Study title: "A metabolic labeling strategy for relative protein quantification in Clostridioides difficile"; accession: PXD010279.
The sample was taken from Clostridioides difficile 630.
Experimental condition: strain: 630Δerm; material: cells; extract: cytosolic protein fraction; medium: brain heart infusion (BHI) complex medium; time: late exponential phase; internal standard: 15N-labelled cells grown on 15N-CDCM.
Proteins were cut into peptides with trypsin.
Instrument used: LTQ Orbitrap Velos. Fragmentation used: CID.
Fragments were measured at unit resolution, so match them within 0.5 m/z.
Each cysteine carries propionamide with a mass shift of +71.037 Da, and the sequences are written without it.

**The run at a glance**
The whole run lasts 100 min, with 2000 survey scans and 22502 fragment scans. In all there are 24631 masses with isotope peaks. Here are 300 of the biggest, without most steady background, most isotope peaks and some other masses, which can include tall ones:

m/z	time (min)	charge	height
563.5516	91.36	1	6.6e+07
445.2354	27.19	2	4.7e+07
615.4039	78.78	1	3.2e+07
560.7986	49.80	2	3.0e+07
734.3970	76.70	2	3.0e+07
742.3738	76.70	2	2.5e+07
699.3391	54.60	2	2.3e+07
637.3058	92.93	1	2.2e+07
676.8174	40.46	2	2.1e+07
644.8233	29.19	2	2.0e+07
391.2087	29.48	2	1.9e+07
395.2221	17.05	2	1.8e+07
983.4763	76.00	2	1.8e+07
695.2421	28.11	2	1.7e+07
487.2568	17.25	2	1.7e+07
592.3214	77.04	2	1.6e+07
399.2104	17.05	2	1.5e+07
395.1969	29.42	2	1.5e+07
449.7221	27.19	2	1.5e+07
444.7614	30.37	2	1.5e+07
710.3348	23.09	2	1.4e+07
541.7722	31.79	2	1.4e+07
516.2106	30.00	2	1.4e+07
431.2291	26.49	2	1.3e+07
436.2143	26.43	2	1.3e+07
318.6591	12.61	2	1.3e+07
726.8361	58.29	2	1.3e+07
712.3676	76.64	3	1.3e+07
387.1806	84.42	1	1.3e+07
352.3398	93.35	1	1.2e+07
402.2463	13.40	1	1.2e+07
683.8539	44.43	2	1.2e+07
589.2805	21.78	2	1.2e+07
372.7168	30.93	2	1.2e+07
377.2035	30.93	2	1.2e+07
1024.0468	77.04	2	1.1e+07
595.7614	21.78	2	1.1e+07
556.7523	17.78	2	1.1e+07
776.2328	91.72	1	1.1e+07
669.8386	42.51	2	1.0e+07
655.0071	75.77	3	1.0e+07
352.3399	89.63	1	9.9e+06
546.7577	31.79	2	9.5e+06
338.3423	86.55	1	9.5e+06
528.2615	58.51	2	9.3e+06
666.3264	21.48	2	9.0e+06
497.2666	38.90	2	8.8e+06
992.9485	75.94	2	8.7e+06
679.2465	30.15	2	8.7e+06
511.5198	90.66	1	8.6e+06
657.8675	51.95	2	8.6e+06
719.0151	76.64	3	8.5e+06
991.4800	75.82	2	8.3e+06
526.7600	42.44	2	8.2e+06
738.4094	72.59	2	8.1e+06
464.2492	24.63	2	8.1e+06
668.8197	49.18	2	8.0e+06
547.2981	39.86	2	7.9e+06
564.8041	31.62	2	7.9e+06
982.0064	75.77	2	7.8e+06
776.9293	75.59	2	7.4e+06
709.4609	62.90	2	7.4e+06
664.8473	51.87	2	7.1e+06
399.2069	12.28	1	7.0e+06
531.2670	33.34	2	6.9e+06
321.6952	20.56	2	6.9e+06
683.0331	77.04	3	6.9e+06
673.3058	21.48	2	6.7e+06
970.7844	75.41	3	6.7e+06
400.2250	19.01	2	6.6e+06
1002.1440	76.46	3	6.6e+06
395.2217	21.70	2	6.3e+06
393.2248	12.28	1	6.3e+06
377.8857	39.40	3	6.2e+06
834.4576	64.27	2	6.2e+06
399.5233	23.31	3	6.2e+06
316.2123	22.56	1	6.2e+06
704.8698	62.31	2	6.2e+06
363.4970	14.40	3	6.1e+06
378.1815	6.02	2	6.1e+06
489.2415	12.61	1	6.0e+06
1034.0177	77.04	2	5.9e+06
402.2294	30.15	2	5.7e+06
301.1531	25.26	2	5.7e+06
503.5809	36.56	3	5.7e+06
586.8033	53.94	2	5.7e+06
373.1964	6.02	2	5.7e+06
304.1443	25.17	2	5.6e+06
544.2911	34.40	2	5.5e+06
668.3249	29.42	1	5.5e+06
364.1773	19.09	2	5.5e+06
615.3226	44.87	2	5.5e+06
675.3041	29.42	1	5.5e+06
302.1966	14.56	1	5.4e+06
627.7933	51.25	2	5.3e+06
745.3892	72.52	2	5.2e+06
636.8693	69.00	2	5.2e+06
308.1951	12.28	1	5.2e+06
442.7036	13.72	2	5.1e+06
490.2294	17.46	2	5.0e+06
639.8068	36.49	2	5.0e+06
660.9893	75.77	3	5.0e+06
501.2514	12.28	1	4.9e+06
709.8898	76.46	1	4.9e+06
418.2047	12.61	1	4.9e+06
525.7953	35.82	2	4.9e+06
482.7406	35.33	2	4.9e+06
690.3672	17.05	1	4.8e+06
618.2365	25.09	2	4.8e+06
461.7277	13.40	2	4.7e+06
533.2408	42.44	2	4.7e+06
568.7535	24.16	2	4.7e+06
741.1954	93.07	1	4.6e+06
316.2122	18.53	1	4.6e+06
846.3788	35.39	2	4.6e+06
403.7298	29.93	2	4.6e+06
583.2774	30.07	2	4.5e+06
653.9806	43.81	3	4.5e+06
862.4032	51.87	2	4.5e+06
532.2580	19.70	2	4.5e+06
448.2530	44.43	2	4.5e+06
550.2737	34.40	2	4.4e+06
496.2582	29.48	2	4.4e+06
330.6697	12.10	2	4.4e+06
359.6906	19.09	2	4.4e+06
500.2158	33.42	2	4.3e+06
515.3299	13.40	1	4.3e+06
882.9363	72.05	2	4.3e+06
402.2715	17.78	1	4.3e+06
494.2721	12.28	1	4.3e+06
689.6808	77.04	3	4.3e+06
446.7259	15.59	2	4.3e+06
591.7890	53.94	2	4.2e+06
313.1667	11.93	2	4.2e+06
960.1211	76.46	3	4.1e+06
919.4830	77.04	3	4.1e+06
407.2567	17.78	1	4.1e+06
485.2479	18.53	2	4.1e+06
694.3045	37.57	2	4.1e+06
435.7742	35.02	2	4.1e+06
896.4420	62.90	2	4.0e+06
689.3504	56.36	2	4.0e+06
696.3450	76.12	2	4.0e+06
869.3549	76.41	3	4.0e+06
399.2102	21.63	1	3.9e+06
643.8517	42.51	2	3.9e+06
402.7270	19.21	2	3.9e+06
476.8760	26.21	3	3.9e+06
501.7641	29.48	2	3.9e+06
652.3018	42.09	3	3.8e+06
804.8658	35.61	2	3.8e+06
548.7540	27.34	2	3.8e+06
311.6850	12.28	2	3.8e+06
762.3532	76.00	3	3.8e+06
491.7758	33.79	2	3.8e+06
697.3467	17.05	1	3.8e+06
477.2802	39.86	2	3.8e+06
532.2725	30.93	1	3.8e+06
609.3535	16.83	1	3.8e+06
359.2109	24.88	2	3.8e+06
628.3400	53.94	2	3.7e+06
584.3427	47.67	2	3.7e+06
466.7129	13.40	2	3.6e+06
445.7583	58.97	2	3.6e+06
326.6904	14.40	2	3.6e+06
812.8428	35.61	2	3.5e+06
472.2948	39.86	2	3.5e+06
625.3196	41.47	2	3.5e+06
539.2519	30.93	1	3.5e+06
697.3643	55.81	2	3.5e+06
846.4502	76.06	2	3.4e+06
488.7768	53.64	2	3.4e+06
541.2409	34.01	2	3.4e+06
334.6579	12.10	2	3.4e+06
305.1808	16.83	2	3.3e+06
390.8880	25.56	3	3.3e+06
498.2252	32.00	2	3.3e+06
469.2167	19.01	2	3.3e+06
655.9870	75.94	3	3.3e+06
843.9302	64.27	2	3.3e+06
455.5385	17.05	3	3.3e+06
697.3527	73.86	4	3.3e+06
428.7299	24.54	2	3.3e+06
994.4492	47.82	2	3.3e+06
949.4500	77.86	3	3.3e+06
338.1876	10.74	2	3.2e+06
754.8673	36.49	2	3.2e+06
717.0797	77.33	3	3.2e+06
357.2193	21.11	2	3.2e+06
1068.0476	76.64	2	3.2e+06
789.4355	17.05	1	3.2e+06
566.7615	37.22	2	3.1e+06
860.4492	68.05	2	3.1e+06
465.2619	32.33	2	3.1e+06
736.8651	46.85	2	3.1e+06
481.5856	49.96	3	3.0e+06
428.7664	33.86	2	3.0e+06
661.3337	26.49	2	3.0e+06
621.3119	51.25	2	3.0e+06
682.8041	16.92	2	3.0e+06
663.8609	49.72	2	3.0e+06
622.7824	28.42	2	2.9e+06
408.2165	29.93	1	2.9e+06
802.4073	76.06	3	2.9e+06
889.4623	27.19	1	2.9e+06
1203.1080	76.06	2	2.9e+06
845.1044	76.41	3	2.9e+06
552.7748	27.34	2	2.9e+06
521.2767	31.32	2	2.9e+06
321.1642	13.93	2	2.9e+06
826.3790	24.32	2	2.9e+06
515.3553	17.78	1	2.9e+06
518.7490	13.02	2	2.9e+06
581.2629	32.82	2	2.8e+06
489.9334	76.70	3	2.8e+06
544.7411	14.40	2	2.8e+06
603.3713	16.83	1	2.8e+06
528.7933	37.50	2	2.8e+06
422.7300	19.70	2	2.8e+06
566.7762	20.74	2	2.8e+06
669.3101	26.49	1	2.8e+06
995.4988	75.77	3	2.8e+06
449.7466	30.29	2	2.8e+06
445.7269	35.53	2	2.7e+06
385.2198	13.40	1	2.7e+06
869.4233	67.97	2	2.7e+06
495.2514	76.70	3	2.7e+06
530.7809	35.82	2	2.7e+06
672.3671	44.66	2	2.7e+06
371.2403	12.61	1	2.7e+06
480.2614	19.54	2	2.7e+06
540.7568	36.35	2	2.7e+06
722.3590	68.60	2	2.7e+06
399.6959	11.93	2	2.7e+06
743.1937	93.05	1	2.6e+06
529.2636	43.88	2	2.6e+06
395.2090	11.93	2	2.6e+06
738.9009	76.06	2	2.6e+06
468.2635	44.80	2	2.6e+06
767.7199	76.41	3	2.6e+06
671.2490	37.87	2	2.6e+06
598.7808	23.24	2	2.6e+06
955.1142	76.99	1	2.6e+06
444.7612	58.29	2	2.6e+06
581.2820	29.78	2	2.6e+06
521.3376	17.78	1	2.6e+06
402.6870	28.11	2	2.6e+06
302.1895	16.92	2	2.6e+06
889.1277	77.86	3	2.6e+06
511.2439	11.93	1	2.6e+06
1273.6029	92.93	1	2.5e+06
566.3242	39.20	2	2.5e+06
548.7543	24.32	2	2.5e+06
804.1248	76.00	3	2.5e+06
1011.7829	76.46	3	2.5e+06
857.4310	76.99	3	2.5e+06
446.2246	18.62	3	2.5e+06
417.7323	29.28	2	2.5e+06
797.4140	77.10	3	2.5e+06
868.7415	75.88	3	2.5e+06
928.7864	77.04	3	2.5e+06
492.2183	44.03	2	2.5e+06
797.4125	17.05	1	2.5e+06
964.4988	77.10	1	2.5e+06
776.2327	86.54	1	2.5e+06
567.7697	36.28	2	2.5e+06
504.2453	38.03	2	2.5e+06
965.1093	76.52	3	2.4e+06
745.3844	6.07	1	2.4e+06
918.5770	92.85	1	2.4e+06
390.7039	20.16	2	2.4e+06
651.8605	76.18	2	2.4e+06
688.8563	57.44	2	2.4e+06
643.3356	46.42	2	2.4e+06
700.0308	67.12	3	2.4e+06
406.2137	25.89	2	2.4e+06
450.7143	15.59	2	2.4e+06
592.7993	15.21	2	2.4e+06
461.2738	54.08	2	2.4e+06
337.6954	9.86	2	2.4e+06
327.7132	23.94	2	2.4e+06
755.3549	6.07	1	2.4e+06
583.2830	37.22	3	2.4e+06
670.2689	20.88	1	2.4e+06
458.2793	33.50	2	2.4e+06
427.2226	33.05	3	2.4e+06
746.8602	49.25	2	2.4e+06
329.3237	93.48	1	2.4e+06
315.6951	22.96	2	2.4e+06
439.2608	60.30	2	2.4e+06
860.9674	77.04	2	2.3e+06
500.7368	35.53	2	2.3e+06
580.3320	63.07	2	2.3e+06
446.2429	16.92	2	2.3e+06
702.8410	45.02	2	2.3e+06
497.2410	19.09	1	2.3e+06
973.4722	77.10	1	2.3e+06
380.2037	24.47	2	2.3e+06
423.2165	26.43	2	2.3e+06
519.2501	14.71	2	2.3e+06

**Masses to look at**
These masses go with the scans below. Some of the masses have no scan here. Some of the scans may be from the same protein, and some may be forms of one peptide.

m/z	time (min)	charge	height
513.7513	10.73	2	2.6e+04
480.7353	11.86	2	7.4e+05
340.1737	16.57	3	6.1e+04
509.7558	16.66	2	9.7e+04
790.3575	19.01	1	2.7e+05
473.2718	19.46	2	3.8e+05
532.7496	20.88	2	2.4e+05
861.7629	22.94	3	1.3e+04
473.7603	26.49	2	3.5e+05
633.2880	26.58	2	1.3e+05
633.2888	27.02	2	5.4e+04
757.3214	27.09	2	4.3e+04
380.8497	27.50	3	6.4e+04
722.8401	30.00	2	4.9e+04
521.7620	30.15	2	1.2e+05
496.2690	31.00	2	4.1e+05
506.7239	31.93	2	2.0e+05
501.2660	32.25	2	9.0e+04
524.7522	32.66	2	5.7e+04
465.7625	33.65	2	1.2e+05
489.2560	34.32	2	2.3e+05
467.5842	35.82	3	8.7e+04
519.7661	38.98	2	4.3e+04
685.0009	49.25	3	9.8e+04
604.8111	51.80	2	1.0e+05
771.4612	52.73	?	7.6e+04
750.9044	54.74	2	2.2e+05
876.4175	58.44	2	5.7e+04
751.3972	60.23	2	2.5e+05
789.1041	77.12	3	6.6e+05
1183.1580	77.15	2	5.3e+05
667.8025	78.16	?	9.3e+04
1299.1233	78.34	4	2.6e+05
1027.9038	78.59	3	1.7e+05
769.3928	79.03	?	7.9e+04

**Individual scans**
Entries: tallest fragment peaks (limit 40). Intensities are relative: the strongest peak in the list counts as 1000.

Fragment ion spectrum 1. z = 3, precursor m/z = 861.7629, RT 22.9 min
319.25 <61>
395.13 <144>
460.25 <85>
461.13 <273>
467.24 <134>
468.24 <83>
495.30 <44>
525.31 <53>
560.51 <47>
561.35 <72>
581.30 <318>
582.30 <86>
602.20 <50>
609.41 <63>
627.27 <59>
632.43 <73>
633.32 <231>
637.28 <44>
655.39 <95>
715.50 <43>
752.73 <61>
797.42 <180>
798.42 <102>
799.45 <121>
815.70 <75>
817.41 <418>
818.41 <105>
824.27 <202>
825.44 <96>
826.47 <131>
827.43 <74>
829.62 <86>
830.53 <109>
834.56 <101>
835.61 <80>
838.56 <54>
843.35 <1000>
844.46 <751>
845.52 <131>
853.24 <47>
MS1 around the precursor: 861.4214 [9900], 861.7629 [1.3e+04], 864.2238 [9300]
Fragment matches: -
Call: no confident match

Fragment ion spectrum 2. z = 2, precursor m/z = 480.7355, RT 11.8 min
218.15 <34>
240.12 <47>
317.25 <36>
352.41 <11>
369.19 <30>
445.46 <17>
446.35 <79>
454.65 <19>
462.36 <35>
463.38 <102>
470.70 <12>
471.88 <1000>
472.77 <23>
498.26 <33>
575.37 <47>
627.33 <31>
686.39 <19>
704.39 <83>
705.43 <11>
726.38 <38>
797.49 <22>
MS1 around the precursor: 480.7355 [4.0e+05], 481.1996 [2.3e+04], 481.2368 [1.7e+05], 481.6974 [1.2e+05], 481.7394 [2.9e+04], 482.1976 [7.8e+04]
Fragment matches: y2 218.15 | b2-NH3 240.12 | y3 317.25 | b3-NH3 369.19 | y4 446.35 | parent-H2O²⁺ 471.88 | b4-NH3 498.26 | y5 575.37 | b5-NH3 627.33 | y6-H2O 686.39 | y6 704.39 | y6+i 705.43 | b6-NH3 726.38 | b7-NH3 797.49
Call: QQEEEVAK - 0.99
Source protein: Hydantoinase (CD630_17180, X1W3M5)

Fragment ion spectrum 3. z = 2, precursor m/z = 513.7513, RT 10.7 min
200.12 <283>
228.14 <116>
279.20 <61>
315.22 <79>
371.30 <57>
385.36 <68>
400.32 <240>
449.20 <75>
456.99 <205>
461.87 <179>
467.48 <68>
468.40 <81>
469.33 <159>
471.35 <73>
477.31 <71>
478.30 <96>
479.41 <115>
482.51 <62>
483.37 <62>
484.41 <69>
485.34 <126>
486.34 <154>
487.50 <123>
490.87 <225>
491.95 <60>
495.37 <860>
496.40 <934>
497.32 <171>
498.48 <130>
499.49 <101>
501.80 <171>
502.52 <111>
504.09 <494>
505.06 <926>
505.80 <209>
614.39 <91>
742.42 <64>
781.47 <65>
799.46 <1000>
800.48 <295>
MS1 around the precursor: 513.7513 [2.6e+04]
Fragment matches: a2 200.12 | b2 228.14 | y3 371.30 | a4 385.36 | y7²⁺ 400.32 | y8²⁺ 456.99 | y4-NH3 469.33 | y4 486.34 | parent-H2O²⁺ 505.06 | y5 614.39 | y6 742.42 | y7-H2O 781.47 | y7 799.46 | y7+i 800.48
Call: NIGQQDSHK - 0.99
Source protein: Glutamate 2,3-aminomutase (eam, Q185C5)

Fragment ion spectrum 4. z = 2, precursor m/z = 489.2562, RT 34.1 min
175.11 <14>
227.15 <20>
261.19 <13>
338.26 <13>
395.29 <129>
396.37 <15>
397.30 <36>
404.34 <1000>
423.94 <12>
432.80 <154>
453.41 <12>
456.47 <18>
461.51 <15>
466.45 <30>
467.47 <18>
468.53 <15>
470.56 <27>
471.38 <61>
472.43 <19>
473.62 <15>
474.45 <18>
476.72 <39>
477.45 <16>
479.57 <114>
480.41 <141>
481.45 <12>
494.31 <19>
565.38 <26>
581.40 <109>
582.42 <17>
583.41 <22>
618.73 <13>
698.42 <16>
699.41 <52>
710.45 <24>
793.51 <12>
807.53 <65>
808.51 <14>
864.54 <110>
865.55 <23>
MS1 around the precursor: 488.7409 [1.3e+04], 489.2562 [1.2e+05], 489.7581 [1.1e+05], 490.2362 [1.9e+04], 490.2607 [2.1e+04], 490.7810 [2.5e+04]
Fragment matches: y3 395.29 | y3+i 396.37 | b4 397.30 | y7²⁺ 404.34 | y8²⁺ 432.80 | b5-H2O 466.45 | parent-H2O²⁺ 480.41 | b6-H2O 565.38 | y5 581.40 | y5+i 582.42 | b6 583.41 | y6 710.45 | y7 807.53 | y7+i 808.51 | y8 864.54 | y8+i 865.55
Call: IGPESVGYR - 0.99
Source protein: Hydantoinase (CD630_17180, X1W3M5)

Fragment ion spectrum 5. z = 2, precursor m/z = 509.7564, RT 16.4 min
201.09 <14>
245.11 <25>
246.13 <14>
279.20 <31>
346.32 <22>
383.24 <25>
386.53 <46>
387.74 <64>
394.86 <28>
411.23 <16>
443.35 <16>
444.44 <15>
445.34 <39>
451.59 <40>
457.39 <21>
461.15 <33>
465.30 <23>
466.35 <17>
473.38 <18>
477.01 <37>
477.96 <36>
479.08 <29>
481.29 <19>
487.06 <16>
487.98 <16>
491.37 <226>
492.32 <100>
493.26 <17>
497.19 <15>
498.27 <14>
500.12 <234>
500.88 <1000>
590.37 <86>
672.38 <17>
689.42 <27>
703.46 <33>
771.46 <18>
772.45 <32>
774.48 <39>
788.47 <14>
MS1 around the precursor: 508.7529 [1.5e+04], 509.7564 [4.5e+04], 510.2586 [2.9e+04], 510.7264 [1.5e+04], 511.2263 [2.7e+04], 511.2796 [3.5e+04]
Fragment matches: b2 245.11 | y3 346.32 | y7²⁺ 387.74 | y8²⁺ 445.34 | parent-H2O²⁺ 500.88 | y5 590.37 | y6 703.46 | y7 774.48
Call: EDAIEDAKK - 0.95
Source protein: Hydantoinase (CD630_17180, X1W3M5)

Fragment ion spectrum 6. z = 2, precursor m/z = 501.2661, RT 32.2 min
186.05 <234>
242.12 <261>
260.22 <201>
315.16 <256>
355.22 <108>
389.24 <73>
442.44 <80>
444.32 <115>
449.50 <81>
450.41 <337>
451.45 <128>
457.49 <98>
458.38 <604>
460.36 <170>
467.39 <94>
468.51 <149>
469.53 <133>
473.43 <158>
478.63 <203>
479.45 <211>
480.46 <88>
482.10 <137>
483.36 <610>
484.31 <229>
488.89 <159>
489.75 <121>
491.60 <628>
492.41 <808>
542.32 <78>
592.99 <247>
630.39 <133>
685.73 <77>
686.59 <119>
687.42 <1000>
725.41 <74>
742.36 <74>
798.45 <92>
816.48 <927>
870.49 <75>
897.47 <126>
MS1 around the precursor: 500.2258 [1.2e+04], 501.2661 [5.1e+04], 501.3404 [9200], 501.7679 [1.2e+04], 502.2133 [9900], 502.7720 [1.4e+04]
Fragment matches: b2 186.05 | y2-H2O 242.12 | y2 260.22 | b3 315.16 | b4-NH3 355.22 | y3 389.24 | y9²⁺ 444.32 | y4 460.36 | parent-H2O²⁺ 492.41 | b6 542.32 | y6 630.39 | y7 687.42 | b8-NH3 725.41 | b8 742.36 | y8-H2O 798.45 | y8 816.48 | y9-NH3 870.49
Call: NAEGGIAELK - 0.99
Source protein: Cell division protein FtsZ (ftsZ, Q182X9)

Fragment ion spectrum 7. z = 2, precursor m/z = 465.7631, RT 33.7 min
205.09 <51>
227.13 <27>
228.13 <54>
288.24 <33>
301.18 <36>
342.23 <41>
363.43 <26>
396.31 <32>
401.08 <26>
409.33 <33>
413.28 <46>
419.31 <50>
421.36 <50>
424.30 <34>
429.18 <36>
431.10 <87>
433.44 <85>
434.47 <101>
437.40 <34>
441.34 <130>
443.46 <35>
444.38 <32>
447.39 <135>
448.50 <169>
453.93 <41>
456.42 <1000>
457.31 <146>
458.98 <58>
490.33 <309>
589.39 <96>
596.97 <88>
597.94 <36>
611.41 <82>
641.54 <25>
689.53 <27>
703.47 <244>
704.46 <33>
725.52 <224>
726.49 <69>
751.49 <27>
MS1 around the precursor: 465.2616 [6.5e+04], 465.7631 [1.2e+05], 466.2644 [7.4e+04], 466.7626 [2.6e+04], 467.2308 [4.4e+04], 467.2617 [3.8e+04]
Fragment matches: b2 228.13 | y2 288.24 | b3 342.23 | y7²⁺ 409.33 | a4 413.28 | y3 419.31 | b4-NH3 424.30 | b4 441.34 | parent-H2O²⁺ 456.42 | y4 490.33 | y5 589.39 | y6 703.47 | y6+i 704.46
Call: LNNVAMIR - 0.99
Source protein: Hydantoinase (CD630_17180, X1W3M5)

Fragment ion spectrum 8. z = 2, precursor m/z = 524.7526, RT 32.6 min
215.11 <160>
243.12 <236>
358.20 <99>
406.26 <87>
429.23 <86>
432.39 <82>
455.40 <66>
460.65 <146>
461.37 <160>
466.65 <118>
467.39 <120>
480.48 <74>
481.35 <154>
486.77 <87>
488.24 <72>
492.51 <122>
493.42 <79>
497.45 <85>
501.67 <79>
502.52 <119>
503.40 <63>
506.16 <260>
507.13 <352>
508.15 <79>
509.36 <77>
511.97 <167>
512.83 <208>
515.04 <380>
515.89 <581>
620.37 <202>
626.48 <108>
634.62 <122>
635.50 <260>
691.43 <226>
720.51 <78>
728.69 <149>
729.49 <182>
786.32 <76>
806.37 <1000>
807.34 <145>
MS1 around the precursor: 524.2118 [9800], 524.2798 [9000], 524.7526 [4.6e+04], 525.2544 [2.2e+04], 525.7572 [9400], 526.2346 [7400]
Fragment matches: a2 215.11 | b2 243.12 | b3 358.20 | y3 406.26 | b4 429.23 | parent-H2O²⁺ 515.89 | y5 620.37 | y6 691.43 | y7 806.37 | y7+i 807.34
Call: LEDAVDQMK - 0.99
Source protein: Hydantoinase (CD630_17180, X1W3M5)

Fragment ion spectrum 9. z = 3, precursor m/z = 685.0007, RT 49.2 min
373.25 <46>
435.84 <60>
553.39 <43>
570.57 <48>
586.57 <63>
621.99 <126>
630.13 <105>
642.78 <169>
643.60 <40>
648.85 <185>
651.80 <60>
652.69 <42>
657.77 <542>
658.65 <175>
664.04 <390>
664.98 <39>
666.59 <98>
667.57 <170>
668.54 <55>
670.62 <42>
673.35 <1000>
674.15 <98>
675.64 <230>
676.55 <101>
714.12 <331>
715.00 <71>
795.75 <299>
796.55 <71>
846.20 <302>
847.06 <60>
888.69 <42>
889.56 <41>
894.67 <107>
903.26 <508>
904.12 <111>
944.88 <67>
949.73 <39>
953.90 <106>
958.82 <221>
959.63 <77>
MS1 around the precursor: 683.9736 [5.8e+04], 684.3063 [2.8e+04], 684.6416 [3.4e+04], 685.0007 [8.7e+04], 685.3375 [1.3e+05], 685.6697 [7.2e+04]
Fragment matches: y3 373.25 | y7²⁺ 435.84 | y10²⁺ 586.57 | y11²⁺ 621.99 | y12²⁺ 657.77 | b12²⁺ 670.62 | y13²⁺ 714.12 | y14²⁺ 795.75 | y15²⁺ 846.20 | y16²⁺ 903.26 | b17²⁺ or y17²⁺ 953.90
Call: M(+15.99)TNTYIAAGEDRPEDIIK - 0.99
Source protein: Regulatory protease, U62 family (CD630_28670, Q183V5)

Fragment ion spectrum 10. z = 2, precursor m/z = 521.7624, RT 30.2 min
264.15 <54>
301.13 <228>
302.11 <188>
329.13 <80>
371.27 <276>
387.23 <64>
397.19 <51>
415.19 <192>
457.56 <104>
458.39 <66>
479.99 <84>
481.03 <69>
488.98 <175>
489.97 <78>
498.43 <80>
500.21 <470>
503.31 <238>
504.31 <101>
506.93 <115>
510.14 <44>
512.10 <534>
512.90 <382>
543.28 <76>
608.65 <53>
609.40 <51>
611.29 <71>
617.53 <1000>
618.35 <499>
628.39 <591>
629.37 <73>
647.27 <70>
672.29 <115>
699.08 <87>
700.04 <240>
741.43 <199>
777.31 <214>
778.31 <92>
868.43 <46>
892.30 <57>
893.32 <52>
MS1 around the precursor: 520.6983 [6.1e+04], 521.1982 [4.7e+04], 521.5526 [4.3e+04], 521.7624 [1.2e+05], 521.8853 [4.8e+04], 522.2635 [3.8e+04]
Fragment matches: b3 302.11 | y3 371.27 | a4 387.23 | b4-H2O 397.19 | b4 415.19 | y4 500.21 | b5 543.28 | y5-NH3 611.29 | y5 628.39 | y5+i 629.37 | b6 672.29 | y6 741.43 | b8 868.43
Call: N(+0.98)GEIQEPVR - 0.98
Source protein: Regulatory protease, U62 family (CD630_28670, Q183V5)

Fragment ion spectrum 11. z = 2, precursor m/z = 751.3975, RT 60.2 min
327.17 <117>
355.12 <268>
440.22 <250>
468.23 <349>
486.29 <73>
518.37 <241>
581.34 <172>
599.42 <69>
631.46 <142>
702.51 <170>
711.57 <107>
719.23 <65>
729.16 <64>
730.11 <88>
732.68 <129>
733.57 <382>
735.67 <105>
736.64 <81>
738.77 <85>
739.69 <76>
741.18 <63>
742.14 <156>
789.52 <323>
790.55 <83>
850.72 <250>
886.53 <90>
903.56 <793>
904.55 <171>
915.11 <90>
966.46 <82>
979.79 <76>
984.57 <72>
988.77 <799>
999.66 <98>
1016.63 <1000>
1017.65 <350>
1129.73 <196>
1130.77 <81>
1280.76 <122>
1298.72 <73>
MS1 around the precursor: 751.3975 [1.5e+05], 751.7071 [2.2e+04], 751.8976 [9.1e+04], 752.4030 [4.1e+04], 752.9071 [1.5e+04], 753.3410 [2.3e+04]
Fragment matches: b4-H2O 355.12 | b5-H2O 468.23 | b5 486.29 | y5 518.37 | b6-H2O 581.34 | b6 599.42 | y6 631.46 | y7 702.51 | y8 789.52 | y8+i 790.55 | y9-NH3 886.53 | y9 903.56 | y9+i 904.55 | b10-H2O 966.46 | b10 984.57 | y10-NH3 999.66 | y10 1016.63 | y10+i 1017.65 | y11 1129.73 | y11+i 1130.77 | b13-H2O 1280.76 | b13 1298.72
Call: EN(+0.98)GAILNSALSQVGK - 0.95
Source protein: Hydantoinase (CD630_17180, X1W3M5)

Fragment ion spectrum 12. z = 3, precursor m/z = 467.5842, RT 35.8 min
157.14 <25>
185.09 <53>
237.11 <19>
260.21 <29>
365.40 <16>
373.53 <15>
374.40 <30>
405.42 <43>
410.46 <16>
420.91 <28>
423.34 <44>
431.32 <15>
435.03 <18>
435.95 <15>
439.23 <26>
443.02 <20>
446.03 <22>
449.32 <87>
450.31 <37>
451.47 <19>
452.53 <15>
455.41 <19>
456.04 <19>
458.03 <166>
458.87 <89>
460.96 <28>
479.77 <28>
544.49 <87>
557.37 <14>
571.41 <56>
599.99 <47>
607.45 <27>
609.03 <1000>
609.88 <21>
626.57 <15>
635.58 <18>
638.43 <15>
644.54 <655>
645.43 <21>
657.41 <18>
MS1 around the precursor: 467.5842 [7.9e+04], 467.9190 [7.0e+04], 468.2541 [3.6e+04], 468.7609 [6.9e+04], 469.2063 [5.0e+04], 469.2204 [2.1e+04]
Fragment matches: a2 157.14 | b2 185.09 | y2 260.21 | y7²⁺ 423.34 | b4 443.02 | y8²⁺ 479.77 | y9²⁺ 544.49 | b10²⁺ 571.41 | y10²⁺ 609.03 | y11²⁺ 644.54
Call: IAEELGNREEIK - 0.99
Source protein: Cell wall protein cwp22 (cwp22, Q183E7)

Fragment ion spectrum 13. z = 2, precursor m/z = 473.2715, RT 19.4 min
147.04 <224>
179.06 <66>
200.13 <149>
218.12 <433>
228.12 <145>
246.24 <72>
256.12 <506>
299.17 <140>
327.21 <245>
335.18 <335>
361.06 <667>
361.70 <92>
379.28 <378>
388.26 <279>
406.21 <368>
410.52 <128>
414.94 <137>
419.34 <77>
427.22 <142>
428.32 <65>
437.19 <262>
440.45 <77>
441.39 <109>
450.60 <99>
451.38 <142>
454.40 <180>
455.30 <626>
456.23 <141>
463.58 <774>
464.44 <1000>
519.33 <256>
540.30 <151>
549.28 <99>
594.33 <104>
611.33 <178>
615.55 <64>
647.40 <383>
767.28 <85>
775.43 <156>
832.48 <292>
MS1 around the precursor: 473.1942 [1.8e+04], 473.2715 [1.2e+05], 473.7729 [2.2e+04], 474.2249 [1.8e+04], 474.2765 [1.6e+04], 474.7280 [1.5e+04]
Fragment matches: y1 147.04 | b3 299.17 | y3 335.18 | y7²⁺ or y4-H2O 388.26 | y4 406.21 | b4 427.22 | parent-H2O²⁺ 464.44 | y5 519.33 | b5 540.30 | b6-NH3 594.33 | b6 611.33 | y6 647.40 | y7 775.43 | y8 832.48
Call: LGQQIASTK - 0.99
Source protein: Regulatory protease, U62 family (CD630_28670, Q183V5)

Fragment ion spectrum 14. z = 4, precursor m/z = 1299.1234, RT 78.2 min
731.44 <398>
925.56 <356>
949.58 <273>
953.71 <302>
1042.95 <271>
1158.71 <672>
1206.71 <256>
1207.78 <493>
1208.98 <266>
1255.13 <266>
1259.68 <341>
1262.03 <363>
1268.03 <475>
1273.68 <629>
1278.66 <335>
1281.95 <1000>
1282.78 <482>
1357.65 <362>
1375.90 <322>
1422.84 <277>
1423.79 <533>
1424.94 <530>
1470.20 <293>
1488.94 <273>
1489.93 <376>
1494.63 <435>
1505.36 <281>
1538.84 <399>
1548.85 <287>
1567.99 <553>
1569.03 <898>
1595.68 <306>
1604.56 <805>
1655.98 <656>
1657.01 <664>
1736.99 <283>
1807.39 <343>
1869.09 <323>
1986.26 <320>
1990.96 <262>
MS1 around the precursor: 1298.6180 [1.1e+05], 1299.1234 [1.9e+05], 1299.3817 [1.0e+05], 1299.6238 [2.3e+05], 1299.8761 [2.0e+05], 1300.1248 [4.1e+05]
Fragment matches: -
Call: no reliable match

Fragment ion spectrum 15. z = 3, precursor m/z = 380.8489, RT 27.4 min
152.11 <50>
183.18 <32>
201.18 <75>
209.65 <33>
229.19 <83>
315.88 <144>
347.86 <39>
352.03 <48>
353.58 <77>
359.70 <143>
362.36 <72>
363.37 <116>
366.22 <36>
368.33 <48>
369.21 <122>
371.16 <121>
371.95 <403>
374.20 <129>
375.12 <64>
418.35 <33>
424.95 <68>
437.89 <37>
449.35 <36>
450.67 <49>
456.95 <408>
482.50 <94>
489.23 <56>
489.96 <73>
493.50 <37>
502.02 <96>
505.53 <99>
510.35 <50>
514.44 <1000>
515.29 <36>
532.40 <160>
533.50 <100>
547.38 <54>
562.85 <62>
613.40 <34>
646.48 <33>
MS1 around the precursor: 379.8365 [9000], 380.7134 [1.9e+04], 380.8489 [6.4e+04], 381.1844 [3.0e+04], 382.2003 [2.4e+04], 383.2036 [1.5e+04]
Fragment matches: a2 201.18 | b2 229.19 | y5²⁺ 347.86 | y6-H2O²⁺ 374.20 | y3 418.35 | y7²⁺ 456.95 | y8²⁺ 514.44 | y4 547.38
Call: LDM(+15.99)AFEDRK - 0.99
Source protein: Hydantoinase (CD630_17180, X1W3M5)

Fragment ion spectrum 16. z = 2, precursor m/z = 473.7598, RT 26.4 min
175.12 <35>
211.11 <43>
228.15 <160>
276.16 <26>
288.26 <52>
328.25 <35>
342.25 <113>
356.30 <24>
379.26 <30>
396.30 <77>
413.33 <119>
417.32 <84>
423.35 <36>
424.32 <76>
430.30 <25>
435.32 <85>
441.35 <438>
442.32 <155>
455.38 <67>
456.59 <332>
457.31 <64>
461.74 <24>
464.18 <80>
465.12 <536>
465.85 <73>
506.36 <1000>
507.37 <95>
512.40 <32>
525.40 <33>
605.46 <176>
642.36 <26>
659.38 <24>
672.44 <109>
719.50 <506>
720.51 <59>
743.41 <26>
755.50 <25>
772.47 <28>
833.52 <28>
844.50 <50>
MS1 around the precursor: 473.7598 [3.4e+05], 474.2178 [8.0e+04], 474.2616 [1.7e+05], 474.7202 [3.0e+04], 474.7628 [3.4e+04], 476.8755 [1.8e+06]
Relative to scan 7, this peptide measures about 15.99 Da heavier. The peaks in common include that scan's b2, b3, b4 and y2. Moved by the same mass: scan 7's y3 to 435.32, y4 to 506.36, y5 to 605.46, y6 to 719.50.
Fragment matches: y1 175.12 | b2-NH3 211.11 | b2 228.15 | y2 288.26 | b3 342.25 | a4 413.33 | y3-H2O or y7²⁺ 417.32 | b4-H2O 423.35 | b4-NH3 424.32 | y3 435.32 | b4 441.35 | b4+i 442.32 | parent-H2O²⁺ 465.12 | y4 506.36 | y4+i 507.37 | b5 512.40 | y5 605.46 | b6-NH3 642.36 | b6 659.38 | y6 719.50 | y6+i 720.51 | b7-NH3 755.50 | b7 772.47 | y7 833.52
Call: LNNVAM(+15.99)IR - 0.99
Source protein: Hydantoinase (CD630_17180, X1W3M5)

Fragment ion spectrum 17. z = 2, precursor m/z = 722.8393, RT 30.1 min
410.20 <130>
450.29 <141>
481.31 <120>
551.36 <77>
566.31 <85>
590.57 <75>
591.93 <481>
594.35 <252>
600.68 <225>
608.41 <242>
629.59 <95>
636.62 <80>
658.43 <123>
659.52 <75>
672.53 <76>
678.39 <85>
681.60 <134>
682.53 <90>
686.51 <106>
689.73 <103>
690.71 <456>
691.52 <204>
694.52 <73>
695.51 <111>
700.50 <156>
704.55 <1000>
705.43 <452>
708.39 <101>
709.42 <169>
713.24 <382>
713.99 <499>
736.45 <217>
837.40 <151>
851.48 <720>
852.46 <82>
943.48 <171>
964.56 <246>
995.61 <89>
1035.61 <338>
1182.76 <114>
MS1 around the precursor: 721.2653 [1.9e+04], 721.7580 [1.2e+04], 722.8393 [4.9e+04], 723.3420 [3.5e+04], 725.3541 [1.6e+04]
Fragment matches: b3 410.20 | y4 450.29 | b4 481.31 | y5 551.36 | a5 566.31 | y6-H2O 590.57 | y11²⁺ 591.93 | b5 594.35 | y6 608.41 | b6 709.42 | parent-H2O²⁺ 713.99 | y7 736.45 | b7 837.40 | y8 851.48 | y8+i 852.46 | y9 964.56 | b9 995.61 | y10 1035.61 | y11 1182.76
Call: YVM(+15.99)ALDQGTTSSR - 0.99
Source protein: Glycerol kinase (glpK2, Q18BQ0)

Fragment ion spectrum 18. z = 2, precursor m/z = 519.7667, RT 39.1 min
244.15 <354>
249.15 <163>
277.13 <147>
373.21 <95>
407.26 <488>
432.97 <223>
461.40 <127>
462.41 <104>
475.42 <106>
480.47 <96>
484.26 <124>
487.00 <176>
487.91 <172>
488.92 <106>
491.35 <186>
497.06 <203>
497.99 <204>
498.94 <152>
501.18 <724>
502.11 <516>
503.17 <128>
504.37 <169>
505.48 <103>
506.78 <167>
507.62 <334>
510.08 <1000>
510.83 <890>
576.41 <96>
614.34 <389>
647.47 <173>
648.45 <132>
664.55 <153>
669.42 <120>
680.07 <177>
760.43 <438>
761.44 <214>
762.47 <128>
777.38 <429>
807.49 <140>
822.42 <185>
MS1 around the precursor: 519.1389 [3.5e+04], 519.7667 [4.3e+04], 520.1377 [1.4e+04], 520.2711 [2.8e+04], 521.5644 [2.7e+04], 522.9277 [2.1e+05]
Fragment matches: y2 244.15 | a2 249.15 | b2 277.13 | b3-H2O 373.21 | y3 407.26 | b4-H2O 501.18 | parent-H2O²⁺ 510.83 | b5-H2O 614.34 | b6-H2O 777.38
Call: EFNQIYPK - 0.70
Source protein: Glycerol kinase (glpK2, Q18BQ0), if the peptide is right

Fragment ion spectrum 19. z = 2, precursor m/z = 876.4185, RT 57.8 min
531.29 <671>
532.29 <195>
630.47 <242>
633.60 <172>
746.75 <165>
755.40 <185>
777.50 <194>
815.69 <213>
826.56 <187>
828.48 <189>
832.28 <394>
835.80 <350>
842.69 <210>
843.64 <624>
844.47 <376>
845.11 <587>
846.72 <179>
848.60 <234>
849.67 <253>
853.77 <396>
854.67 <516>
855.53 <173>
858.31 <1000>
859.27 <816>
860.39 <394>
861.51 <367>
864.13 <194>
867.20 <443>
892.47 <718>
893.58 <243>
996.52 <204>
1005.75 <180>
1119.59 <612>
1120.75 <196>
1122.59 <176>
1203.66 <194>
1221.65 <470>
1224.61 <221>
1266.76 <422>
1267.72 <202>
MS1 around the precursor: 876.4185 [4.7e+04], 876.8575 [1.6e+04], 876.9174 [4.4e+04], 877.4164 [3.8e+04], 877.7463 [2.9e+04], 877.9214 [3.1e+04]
Fragment matches: y5 531.29 | y5+i 532.29 | y6 630.47 | y7 777.50 | parent-H2O²⁺ 867.20 | y8 892.47 | y8+i 893.58 | y9 1005.75 | y10 1119.59 | y10+i 1120.75 | b10 1122.59 | b11-H2O 1203.66 | b11 1221.65 | y11 1266.76 | y11+i 1267.72
Call: GSDILM(+15.99)NIDM(+15.99)VGNNVK - 0.99
Source protein: Regulatory protease, U62 family (CD630_28670, Q183V5)

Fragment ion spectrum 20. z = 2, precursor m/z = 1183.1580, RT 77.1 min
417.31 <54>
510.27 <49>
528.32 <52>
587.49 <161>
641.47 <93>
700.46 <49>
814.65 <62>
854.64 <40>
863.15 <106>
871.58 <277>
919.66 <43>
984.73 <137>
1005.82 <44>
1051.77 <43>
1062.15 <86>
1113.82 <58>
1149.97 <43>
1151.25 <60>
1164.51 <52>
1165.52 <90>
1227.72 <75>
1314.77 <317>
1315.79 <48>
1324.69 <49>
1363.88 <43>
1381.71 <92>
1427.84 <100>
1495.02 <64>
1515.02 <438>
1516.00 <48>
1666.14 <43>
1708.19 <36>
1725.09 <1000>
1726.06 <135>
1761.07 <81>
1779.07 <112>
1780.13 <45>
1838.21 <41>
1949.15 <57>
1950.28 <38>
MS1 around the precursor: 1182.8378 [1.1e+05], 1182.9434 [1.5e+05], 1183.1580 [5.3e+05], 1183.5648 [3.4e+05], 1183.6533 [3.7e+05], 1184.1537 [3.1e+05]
Fragment matches: y3 417.31 | b5-H2O 510.27 | b5 528.32 | y5 587.49 | b6 641.47 | y6 700.46 | y16²⁺ 863.15 | y8 871.58 | y17²⁺ 919.66 | y9 984.73 | y19²⁺ 1005.82 | b10 1051.77 | y20²⁺ 1062.15 | y10 1113.82 | y11 1227.72 | y12 1314.77 | y12+i 1315.79 | b13-H2O 1363.88 | b13 1381.71 | y13 1427.84 | b14 1495.02 | y14 1515.02 | y14+i 1516.00 | b16 1666.14 | y16 1725.09 | y16+i 1726.06 | b17-H2O 1761.07 | b17 1779.07 | b17+i 1780.13 | y17 1838.21 | b19 1949.15 | b19+i 1950.28
Call: EILGDIPISLSNEIGNIGILER - 0.99
Source protein: Hydantoinase (CD630_17180, X1W3M5)

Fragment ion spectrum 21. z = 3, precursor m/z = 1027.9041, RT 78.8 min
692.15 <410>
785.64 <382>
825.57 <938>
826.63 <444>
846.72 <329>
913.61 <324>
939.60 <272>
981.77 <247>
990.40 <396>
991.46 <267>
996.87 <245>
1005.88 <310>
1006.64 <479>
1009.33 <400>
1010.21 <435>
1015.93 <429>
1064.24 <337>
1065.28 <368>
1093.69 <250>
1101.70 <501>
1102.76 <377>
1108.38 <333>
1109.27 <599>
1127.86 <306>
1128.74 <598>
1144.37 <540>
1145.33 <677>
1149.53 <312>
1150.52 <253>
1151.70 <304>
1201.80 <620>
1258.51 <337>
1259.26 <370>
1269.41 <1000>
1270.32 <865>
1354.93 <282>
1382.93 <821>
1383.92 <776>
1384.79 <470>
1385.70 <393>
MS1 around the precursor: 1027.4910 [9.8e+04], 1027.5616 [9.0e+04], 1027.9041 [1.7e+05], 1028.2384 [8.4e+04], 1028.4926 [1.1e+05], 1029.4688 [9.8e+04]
Fragment matches: y8 825.57 | y8+i 826.63 | b19²⁺ 990.40 | y10 1101.70 | y10+i 1102.76 | y13 1382.93 | y13+i 1383.92
Call: AGAKEDTIEVLNIEDVPLAYLPGNALLIK as its M+2 isotope - 0.45; AGAKEDTIEVLN(+0.98)IEDVPLAYLPGNALLIK as its M+1 isotope - 0.10
Source protein: Hydantoinase (CD630_17180, X1W3M5), if the peptide is right

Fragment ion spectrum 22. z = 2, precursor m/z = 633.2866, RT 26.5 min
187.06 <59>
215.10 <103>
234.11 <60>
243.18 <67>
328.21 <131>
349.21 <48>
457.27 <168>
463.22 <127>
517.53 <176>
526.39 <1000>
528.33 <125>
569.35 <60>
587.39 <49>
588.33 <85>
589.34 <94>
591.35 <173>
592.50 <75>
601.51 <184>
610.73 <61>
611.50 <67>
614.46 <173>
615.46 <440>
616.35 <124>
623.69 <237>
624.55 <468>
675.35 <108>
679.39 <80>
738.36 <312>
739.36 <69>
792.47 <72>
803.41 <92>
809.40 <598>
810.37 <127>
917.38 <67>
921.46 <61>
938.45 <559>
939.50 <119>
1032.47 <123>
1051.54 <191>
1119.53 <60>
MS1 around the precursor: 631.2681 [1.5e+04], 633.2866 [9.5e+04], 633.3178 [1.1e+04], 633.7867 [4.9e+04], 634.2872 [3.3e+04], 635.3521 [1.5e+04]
Fragment matches: a2 187.06 | b2 215.10 | y2 234.11 | b3 328.21 | y3 349.21 | b4 457.27 | y4 463.22 | y9²⁺ 526.39 | b5 528.33 | y5 591.35 | y5+i 592.50 | parent-H2O²⁺ 624.55 | b6 675.35 | y6 738.36 | y6+i 739.36 | y7-NH3 792.47 | b7 803.41 | y7 809.40 | y7+i 810.37 | b8 917.38 | y8-NH3 921.46 | y8 938.45 | y8+i 939.50 | b9 1032.47 | y9 1051.54 | b10 1119.53
Call: DVLEAM(+15.99)QNDSK - 0.99
Source protein: Glycerol kinase (glpK2, Q18BQ0)

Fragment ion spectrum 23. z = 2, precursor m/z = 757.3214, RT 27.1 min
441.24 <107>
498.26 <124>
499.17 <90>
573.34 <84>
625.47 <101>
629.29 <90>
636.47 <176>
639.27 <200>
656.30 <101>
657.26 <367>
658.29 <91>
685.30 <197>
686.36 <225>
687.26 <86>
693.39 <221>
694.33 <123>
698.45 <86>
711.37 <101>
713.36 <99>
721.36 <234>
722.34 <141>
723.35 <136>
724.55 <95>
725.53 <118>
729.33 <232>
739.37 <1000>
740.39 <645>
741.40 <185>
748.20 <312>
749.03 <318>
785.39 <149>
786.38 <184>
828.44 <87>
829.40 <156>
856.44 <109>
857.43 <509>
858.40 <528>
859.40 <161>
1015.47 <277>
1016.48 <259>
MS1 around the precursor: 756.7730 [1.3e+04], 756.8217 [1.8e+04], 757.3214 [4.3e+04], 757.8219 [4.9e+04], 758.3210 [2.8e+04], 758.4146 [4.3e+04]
Fragment matches: -
Call: unknown

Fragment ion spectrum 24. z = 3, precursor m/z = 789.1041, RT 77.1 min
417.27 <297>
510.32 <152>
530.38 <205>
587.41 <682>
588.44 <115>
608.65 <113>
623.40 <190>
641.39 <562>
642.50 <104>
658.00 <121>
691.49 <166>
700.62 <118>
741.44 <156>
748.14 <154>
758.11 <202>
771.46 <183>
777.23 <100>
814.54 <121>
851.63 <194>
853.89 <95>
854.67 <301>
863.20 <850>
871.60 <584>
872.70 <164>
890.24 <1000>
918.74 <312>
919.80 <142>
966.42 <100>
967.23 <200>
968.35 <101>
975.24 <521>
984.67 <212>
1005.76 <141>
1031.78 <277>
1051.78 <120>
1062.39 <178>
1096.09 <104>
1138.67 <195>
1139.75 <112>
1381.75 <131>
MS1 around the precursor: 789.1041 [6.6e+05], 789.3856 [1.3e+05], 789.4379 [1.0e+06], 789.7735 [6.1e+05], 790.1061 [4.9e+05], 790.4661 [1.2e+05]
The same neutral mass as scan 20, in a different charge state and at about the same time. Recurring here: that scan's y3, y5, y6, y8, y9, y16²⁺, y19²⁺ and y20²⁺.
Fragment matches: y3 417.27 | b5-H2O 510.32 | y4 530.38 | y5 587.41 | y5+i 588.44 | b6-H2O 623.40 | b6 641.39 | b6+i 642.50 | y12²⁺ 658.00 | b13²⁺ 691.49 | y6 700.62 | b14²⁺ 748.14 | y14²⁺ 758.11 | y7 814.54 | b8 851.63 | y16²⁺ 863.20 | y8 871.60 | y8+i 872.70 | b17²⁺ 890.24 | b18²⁺ 918.74 | b19²⁺ 975.24 | y9 984.67 | y19²⁺ 1005.76 | b20²⁺ 1031.78 | b10 1051.78 | y20²⁺ 1062.39 | b21²⁺ 1096.09 | b11 1138.67 | b11+i 1139.75 | b13 1381.75
Call: EILGDIPISLSNEIGNIGILER - 0.99
Source protein: Hydantoinase (CD630_17180, X1W3M5)

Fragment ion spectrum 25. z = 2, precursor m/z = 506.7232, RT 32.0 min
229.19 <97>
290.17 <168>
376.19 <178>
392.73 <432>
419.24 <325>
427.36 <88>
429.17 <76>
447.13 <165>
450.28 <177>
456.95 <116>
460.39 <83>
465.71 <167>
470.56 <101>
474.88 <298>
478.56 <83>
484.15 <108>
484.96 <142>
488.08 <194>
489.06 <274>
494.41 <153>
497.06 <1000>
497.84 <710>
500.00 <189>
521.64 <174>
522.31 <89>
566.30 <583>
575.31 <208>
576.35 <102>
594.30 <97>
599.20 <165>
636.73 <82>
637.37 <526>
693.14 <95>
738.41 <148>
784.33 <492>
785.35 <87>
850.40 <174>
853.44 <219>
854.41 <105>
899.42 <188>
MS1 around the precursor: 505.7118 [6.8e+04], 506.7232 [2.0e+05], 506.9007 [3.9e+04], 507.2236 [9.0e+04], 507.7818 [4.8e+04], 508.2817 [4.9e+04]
Relative to scan 15, the neutral mass is about 128.09 Da lighter. The peaks in common include that scan's b2. Shifted by that mass, divided by the ion's charge: that scan's y3 to 290.17 (y2 here), y4 to 419.24 (y3 here), y7²⁺ to 392.73 (y6²⁺ here), y8²⁺ to 450.28 (y7²⁺ here).
Fragment matches: b2 229.19 | y2 290.17 | b3 376.19 | y6²⁺ 392.73 | y3 419.24 | b4-H2O 429.17 | b4 447.13 | y7²⁺ 450.28 | y4 566.30 | b5 594.30 | y5 637.37 | y6 784.33 | y6+i 785.35 | y7 899.42
Call: LDM(+15.99)AFEDR - 0.99
Source protein: Hydantoinase (CD630_17180, X1W3M5)

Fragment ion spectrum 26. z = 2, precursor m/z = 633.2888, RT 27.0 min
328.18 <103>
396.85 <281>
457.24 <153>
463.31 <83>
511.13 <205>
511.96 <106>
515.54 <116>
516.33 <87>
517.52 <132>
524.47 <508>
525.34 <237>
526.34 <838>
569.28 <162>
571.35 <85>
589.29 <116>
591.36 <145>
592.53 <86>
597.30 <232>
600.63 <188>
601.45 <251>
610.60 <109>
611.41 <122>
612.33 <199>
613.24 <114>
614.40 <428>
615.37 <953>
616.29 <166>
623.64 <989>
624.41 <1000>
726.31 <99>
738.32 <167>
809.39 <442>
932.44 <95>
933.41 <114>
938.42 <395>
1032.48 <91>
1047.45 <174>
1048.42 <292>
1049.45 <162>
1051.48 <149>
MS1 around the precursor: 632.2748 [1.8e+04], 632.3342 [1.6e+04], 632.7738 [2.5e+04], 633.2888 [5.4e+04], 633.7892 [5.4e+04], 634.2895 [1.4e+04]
The same precursor as scan 22. Recurring here: that scan's b9, y4, y5, y6, y7, y8, y9 and y9²⁺.
Fragment matches: b3 328.18 | b4 457.24 | y4 463.31 | y9²⁺ 526.34 | y5 591.36 | parent-H2O²⁺ 624.41 | y6 738.32 | y7 809.39 | y8 938.42 | b9 1032.48 | y9 1051.48
Call: DVLEAM(+15.99)QNDSK - 0.99
Source protein: Glycerol kinase (glpK2, Q18BQ0)

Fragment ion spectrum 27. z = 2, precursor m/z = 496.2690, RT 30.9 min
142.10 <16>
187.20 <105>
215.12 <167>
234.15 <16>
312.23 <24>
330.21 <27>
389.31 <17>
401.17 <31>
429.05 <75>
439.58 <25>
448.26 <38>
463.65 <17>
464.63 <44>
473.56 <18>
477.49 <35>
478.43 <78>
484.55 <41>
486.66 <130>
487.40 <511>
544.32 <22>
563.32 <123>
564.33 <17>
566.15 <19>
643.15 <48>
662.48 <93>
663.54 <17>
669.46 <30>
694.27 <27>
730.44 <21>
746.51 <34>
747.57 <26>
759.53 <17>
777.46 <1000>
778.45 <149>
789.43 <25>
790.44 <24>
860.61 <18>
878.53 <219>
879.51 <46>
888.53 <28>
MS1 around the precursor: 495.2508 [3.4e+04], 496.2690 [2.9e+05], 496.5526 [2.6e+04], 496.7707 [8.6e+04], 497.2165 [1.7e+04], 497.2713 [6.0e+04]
Fragment matches: a2 187.20 | b2 215.12 | y2 234.15 | b3-H2O 312.23 | a4 401.17 | y4 448.26 | parent-H2O²⁺ 487.40 | b5 544.32 | y5 563.32 | y5+i 564.33 | y6 662.48 | y6+i 663.54 | a7 730.44 | y7 777.46 | y7+i 778.45 | y8 878.53 | y8+i 879.51
Call: ITDVDTLSK - 0.99
Source protein: Glutamate 2,3-aminomutase (eam, Q185C5)

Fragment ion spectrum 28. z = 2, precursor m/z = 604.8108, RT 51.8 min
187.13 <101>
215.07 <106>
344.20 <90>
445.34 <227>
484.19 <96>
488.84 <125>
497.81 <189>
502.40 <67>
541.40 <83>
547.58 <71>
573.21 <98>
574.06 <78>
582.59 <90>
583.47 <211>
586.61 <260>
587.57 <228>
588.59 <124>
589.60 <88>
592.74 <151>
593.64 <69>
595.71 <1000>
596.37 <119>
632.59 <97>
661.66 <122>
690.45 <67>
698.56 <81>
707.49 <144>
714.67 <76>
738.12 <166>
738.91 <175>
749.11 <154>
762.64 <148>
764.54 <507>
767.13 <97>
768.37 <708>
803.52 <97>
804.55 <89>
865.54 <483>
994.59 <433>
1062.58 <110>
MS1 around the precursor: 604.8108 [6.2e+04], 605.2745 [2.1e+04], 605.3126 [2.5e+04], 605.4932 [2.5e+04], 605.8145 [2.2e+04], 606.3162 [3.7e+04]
Fragment matches: a2 187.13 | b2 215.07 | b3 344.20 | y4 or b4 445.34 | b5-H2O 484.19 | y9-H2O²⁺ 488.84 | y9²⁺ 497.81 | b5 502.40 | y10²⁺ 547.58 | parent-H2O²⁺ 595.71 | y6-NH3 690.45 | y6 707.49 | y7 764.54 | y8 865.54 | y9 994.59 | b10 1062.58
Call: DVETGVYNALK - 0.99
Source protein: Hydantoinase (CD630_17180, X1W3M5)

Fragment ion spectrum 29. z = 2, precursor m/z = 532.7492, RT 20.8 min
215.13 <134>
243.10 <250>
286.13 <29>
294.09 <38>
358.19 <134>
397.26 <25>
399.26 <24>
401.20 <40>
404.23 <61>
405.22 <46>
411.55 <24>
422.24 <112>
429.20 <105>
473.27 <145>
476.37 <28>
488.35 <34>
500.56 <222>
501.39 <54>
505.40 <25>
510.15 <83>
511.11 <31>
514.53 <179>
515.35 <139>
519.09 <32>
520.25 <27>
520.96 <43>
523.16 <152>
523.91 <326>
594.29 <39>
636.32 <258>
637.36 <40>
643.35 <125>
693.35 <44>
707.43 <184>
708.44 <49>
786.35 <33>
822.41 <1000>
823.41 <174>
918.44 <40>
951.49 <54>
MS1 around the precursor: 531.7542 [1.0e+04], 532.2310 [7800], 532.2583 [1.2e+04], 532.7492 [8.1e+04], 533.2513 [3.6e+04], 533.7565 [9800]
Relative to scan 8, the neutral mass is about 15.99 Da heavier. Recurring here: scan 8's b2, b3 and b4. Moved by the same mass: that scan's y3 to 422.24, y5 to 636.32, y6 to 707.43, y7 to 822.41.
Fragment matches: a2 215.13 | b2 243.10 | y2 294.09 | b3 358.19 | a4 401.20 | y3-H2O 404.23 | y3 422.24 | b4 429.20 | y8²⁺ 476.37 | parent-H2O²⁺ 523.91 | y5 636.32 | y5+i 637.36 | b6 643.35 | y6 707.43 | y6+i 708.44 | y7 822.41 | y7+i 823.41 | b8 918.44 | y8 951.49
Call: LEDAVDQM(+15.99)K - 0.99
Source protein: Hydantoinase (CD630_17180, X1W3M5)

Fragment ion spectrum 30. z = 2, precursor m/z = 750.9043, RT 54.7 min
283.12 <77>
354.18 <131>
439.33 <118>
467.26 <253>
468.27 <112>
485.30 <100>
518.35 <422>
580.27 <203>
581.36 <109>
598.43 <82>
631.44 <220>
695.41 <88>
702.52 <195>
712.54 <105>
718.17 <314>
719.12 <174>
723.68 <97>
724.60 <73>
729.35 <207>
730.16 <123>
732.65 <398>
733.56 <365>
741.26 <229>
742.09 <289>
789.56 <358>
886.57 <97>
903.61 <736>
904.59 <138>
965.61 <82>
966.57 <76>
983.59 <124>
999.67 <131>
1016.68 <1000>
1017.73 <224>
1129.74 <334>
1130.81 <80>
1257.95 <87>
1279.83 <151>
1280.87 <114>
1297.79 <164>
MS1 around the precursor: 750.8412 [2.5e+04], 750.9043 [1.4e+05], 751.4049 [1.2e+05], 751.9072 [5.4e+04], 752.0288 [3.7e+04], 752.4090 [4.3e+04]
Compared with scan 11, this peptide measures about 0.99 Da lighter. Shared peaks include that scan's y5, y6, y7, y8, y9, y10 and y11.
Fragment matches: b3-H2O 283.12 | b4-H2O 354.18 | b5-H2O 467.26 | b5 485.30 | y5 518.35 | b6-H2O 580.27 | b6 598.43 | y6 631.44 | b7-NH3 695.41 | y7 702.52 | b7 712.54 | parent-H2O²⁺ 742.09 | y8 789.56 | y9-NH3 886.57 | y9 903.61 | y9+i 904.59 | b10-H2O 965.61 | b10 983.59 | y10-NH3 999.67 | y10 1016.68 | y10+i 1017.73 | y11 1129.74 | y11+i 1130.81 | y13 1257.95 | b13-H2O 1279.83 | b13-H2O+i 1280.87 | b13 1297.79
Call: ENGAILNSALSQVGK - 0.99
Source protein: Hydantoinase (CD630_17180, X1W3M5)

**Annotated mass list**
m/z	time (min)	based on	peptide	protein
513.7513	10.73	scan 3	NIGQQDSHK	eam
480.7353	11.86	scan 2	QQEEEVAK	Hydantoinase (X1W3M5)
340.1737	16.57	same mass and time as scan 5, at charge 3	EDAIEDAKK	Hydantoinase (X1W3M5)
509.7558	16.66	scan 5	EDAIEDAKK	Hydantoinase (X1W3M5)
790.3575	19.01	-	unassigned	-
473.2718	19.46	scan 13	LGQQIASTK	Regulatory protease, U62 family (Q183V5)
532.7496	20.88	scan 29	LEDAVDQM(+15.99)K	Hydantoinase (X1W3M5)
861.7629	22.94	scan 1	unassigned	-
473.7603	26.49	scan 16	LNNVAM(+15.99)IR	Hydantoinase (X1W3M5)
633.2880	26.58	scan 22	DVLEAM(+15.99)QNDSK	glpK2
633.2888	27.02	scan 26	DVLEAM(+15.99)QNDSK	glpK2
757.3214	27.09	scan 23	unassigned	-
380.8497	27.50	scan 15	LDM(+15.99)AFEDRK	Hydantoinase (X1W3M5)
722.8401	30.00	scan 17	YVM(+15.99)ALDQGTTSSR	glpK2
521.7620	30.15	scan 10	N(+0.98)GEIQEPVR	Regulatory protease, U62 family (Q183V5)
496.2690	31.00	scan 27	ITDVDTLSK	eam
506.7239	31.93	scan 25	LDM(+15.99)AFEDR	Hydantoinase (X1W3M5)
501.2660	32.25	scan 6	NAEGGIAELK	ftsZ
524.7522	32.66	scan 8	LEDAVDQMK	Hydantoinase (X1W3M5)
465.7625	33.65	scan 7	LNNVAMIR	Hydantoinase (X1W3M5)
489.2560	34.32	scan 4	IGPESVGYR	Hydantoinase (X1W3M5)
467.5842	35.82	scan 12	IAEELGNREEIK	cwp22
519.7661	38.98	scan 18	EFNQIYPK (uncertain)	glpK2, if the peptide is right
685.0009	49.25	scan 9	M(+15.99)TNTYIAAGEDRPEDIIK	Regulatory protease, U62 family (Q183V5)
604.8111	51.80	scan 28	DVETGVYNALK	Hydantoinase (X1W3M5)
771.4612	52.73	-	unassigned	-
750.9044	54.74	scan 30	ENGAILNSALSQVGK	Hydantoinase (X1W3M5)
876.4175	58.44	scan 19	GSDILM(+15.99)NIDM(+15.99)VGNNVK	Regulatory protease, U62 family (Q183V5)
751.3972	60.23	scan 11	EN(+0.98)GAILNSALSQVGK	Hydantoinase (X1W3M5)
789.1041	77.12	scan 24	EILGDIPISLSNEIGNIGILER	Hydantoinase (X1W3M5)
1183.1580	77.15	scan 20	EILGDIPISLSNEIGNIGILER	Hydantoinase (X1W3M5)
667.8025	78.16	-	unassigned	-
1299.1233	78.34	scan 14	unassigned	-
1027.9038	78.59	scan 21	AGAKEDTIEVLNIEDVPLAYLPGNALLIK as its M+2 isotope (only a guess)	Hydantoinase (X1W3M5), if the peptide is right
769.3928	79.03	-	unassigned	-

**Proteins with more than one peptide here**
- Scans 2, 4, 5, 7, 8, 11, 15, 16, 20, 24, 25, 28, 29 and 30: 10 peptides of Hydantoinase (CD630_17180, X1W3M5). These scans cover residues 35-45, 78-85, 138-145, 149-185, 308-316, 338-346, 368-376 and 439-447 of its 492 residues. Scan 21 may belong here too.
- Scans 3 and 27: 2 peptides of Glutamate 2,3-aminomutase (eam, Q185C5). These scans cover residues 68-76 and 176-184 of its 422 residues.
- Scans 9, 10, 13 and 19: 4 peptides of Regulatory protease, U62 family (CD630_28670, Q183V5). These scans cover residues 267-275, 345-362, 397-405 and 413-428 of its 460 residues.
- Scans 17, 22 and 26: 2 peptides of Glycerol kinase (glpK2, Q18BQ0). These scans cover residues 5-17 and 390-400 of its 504 residues. Scan 18 may belong here too.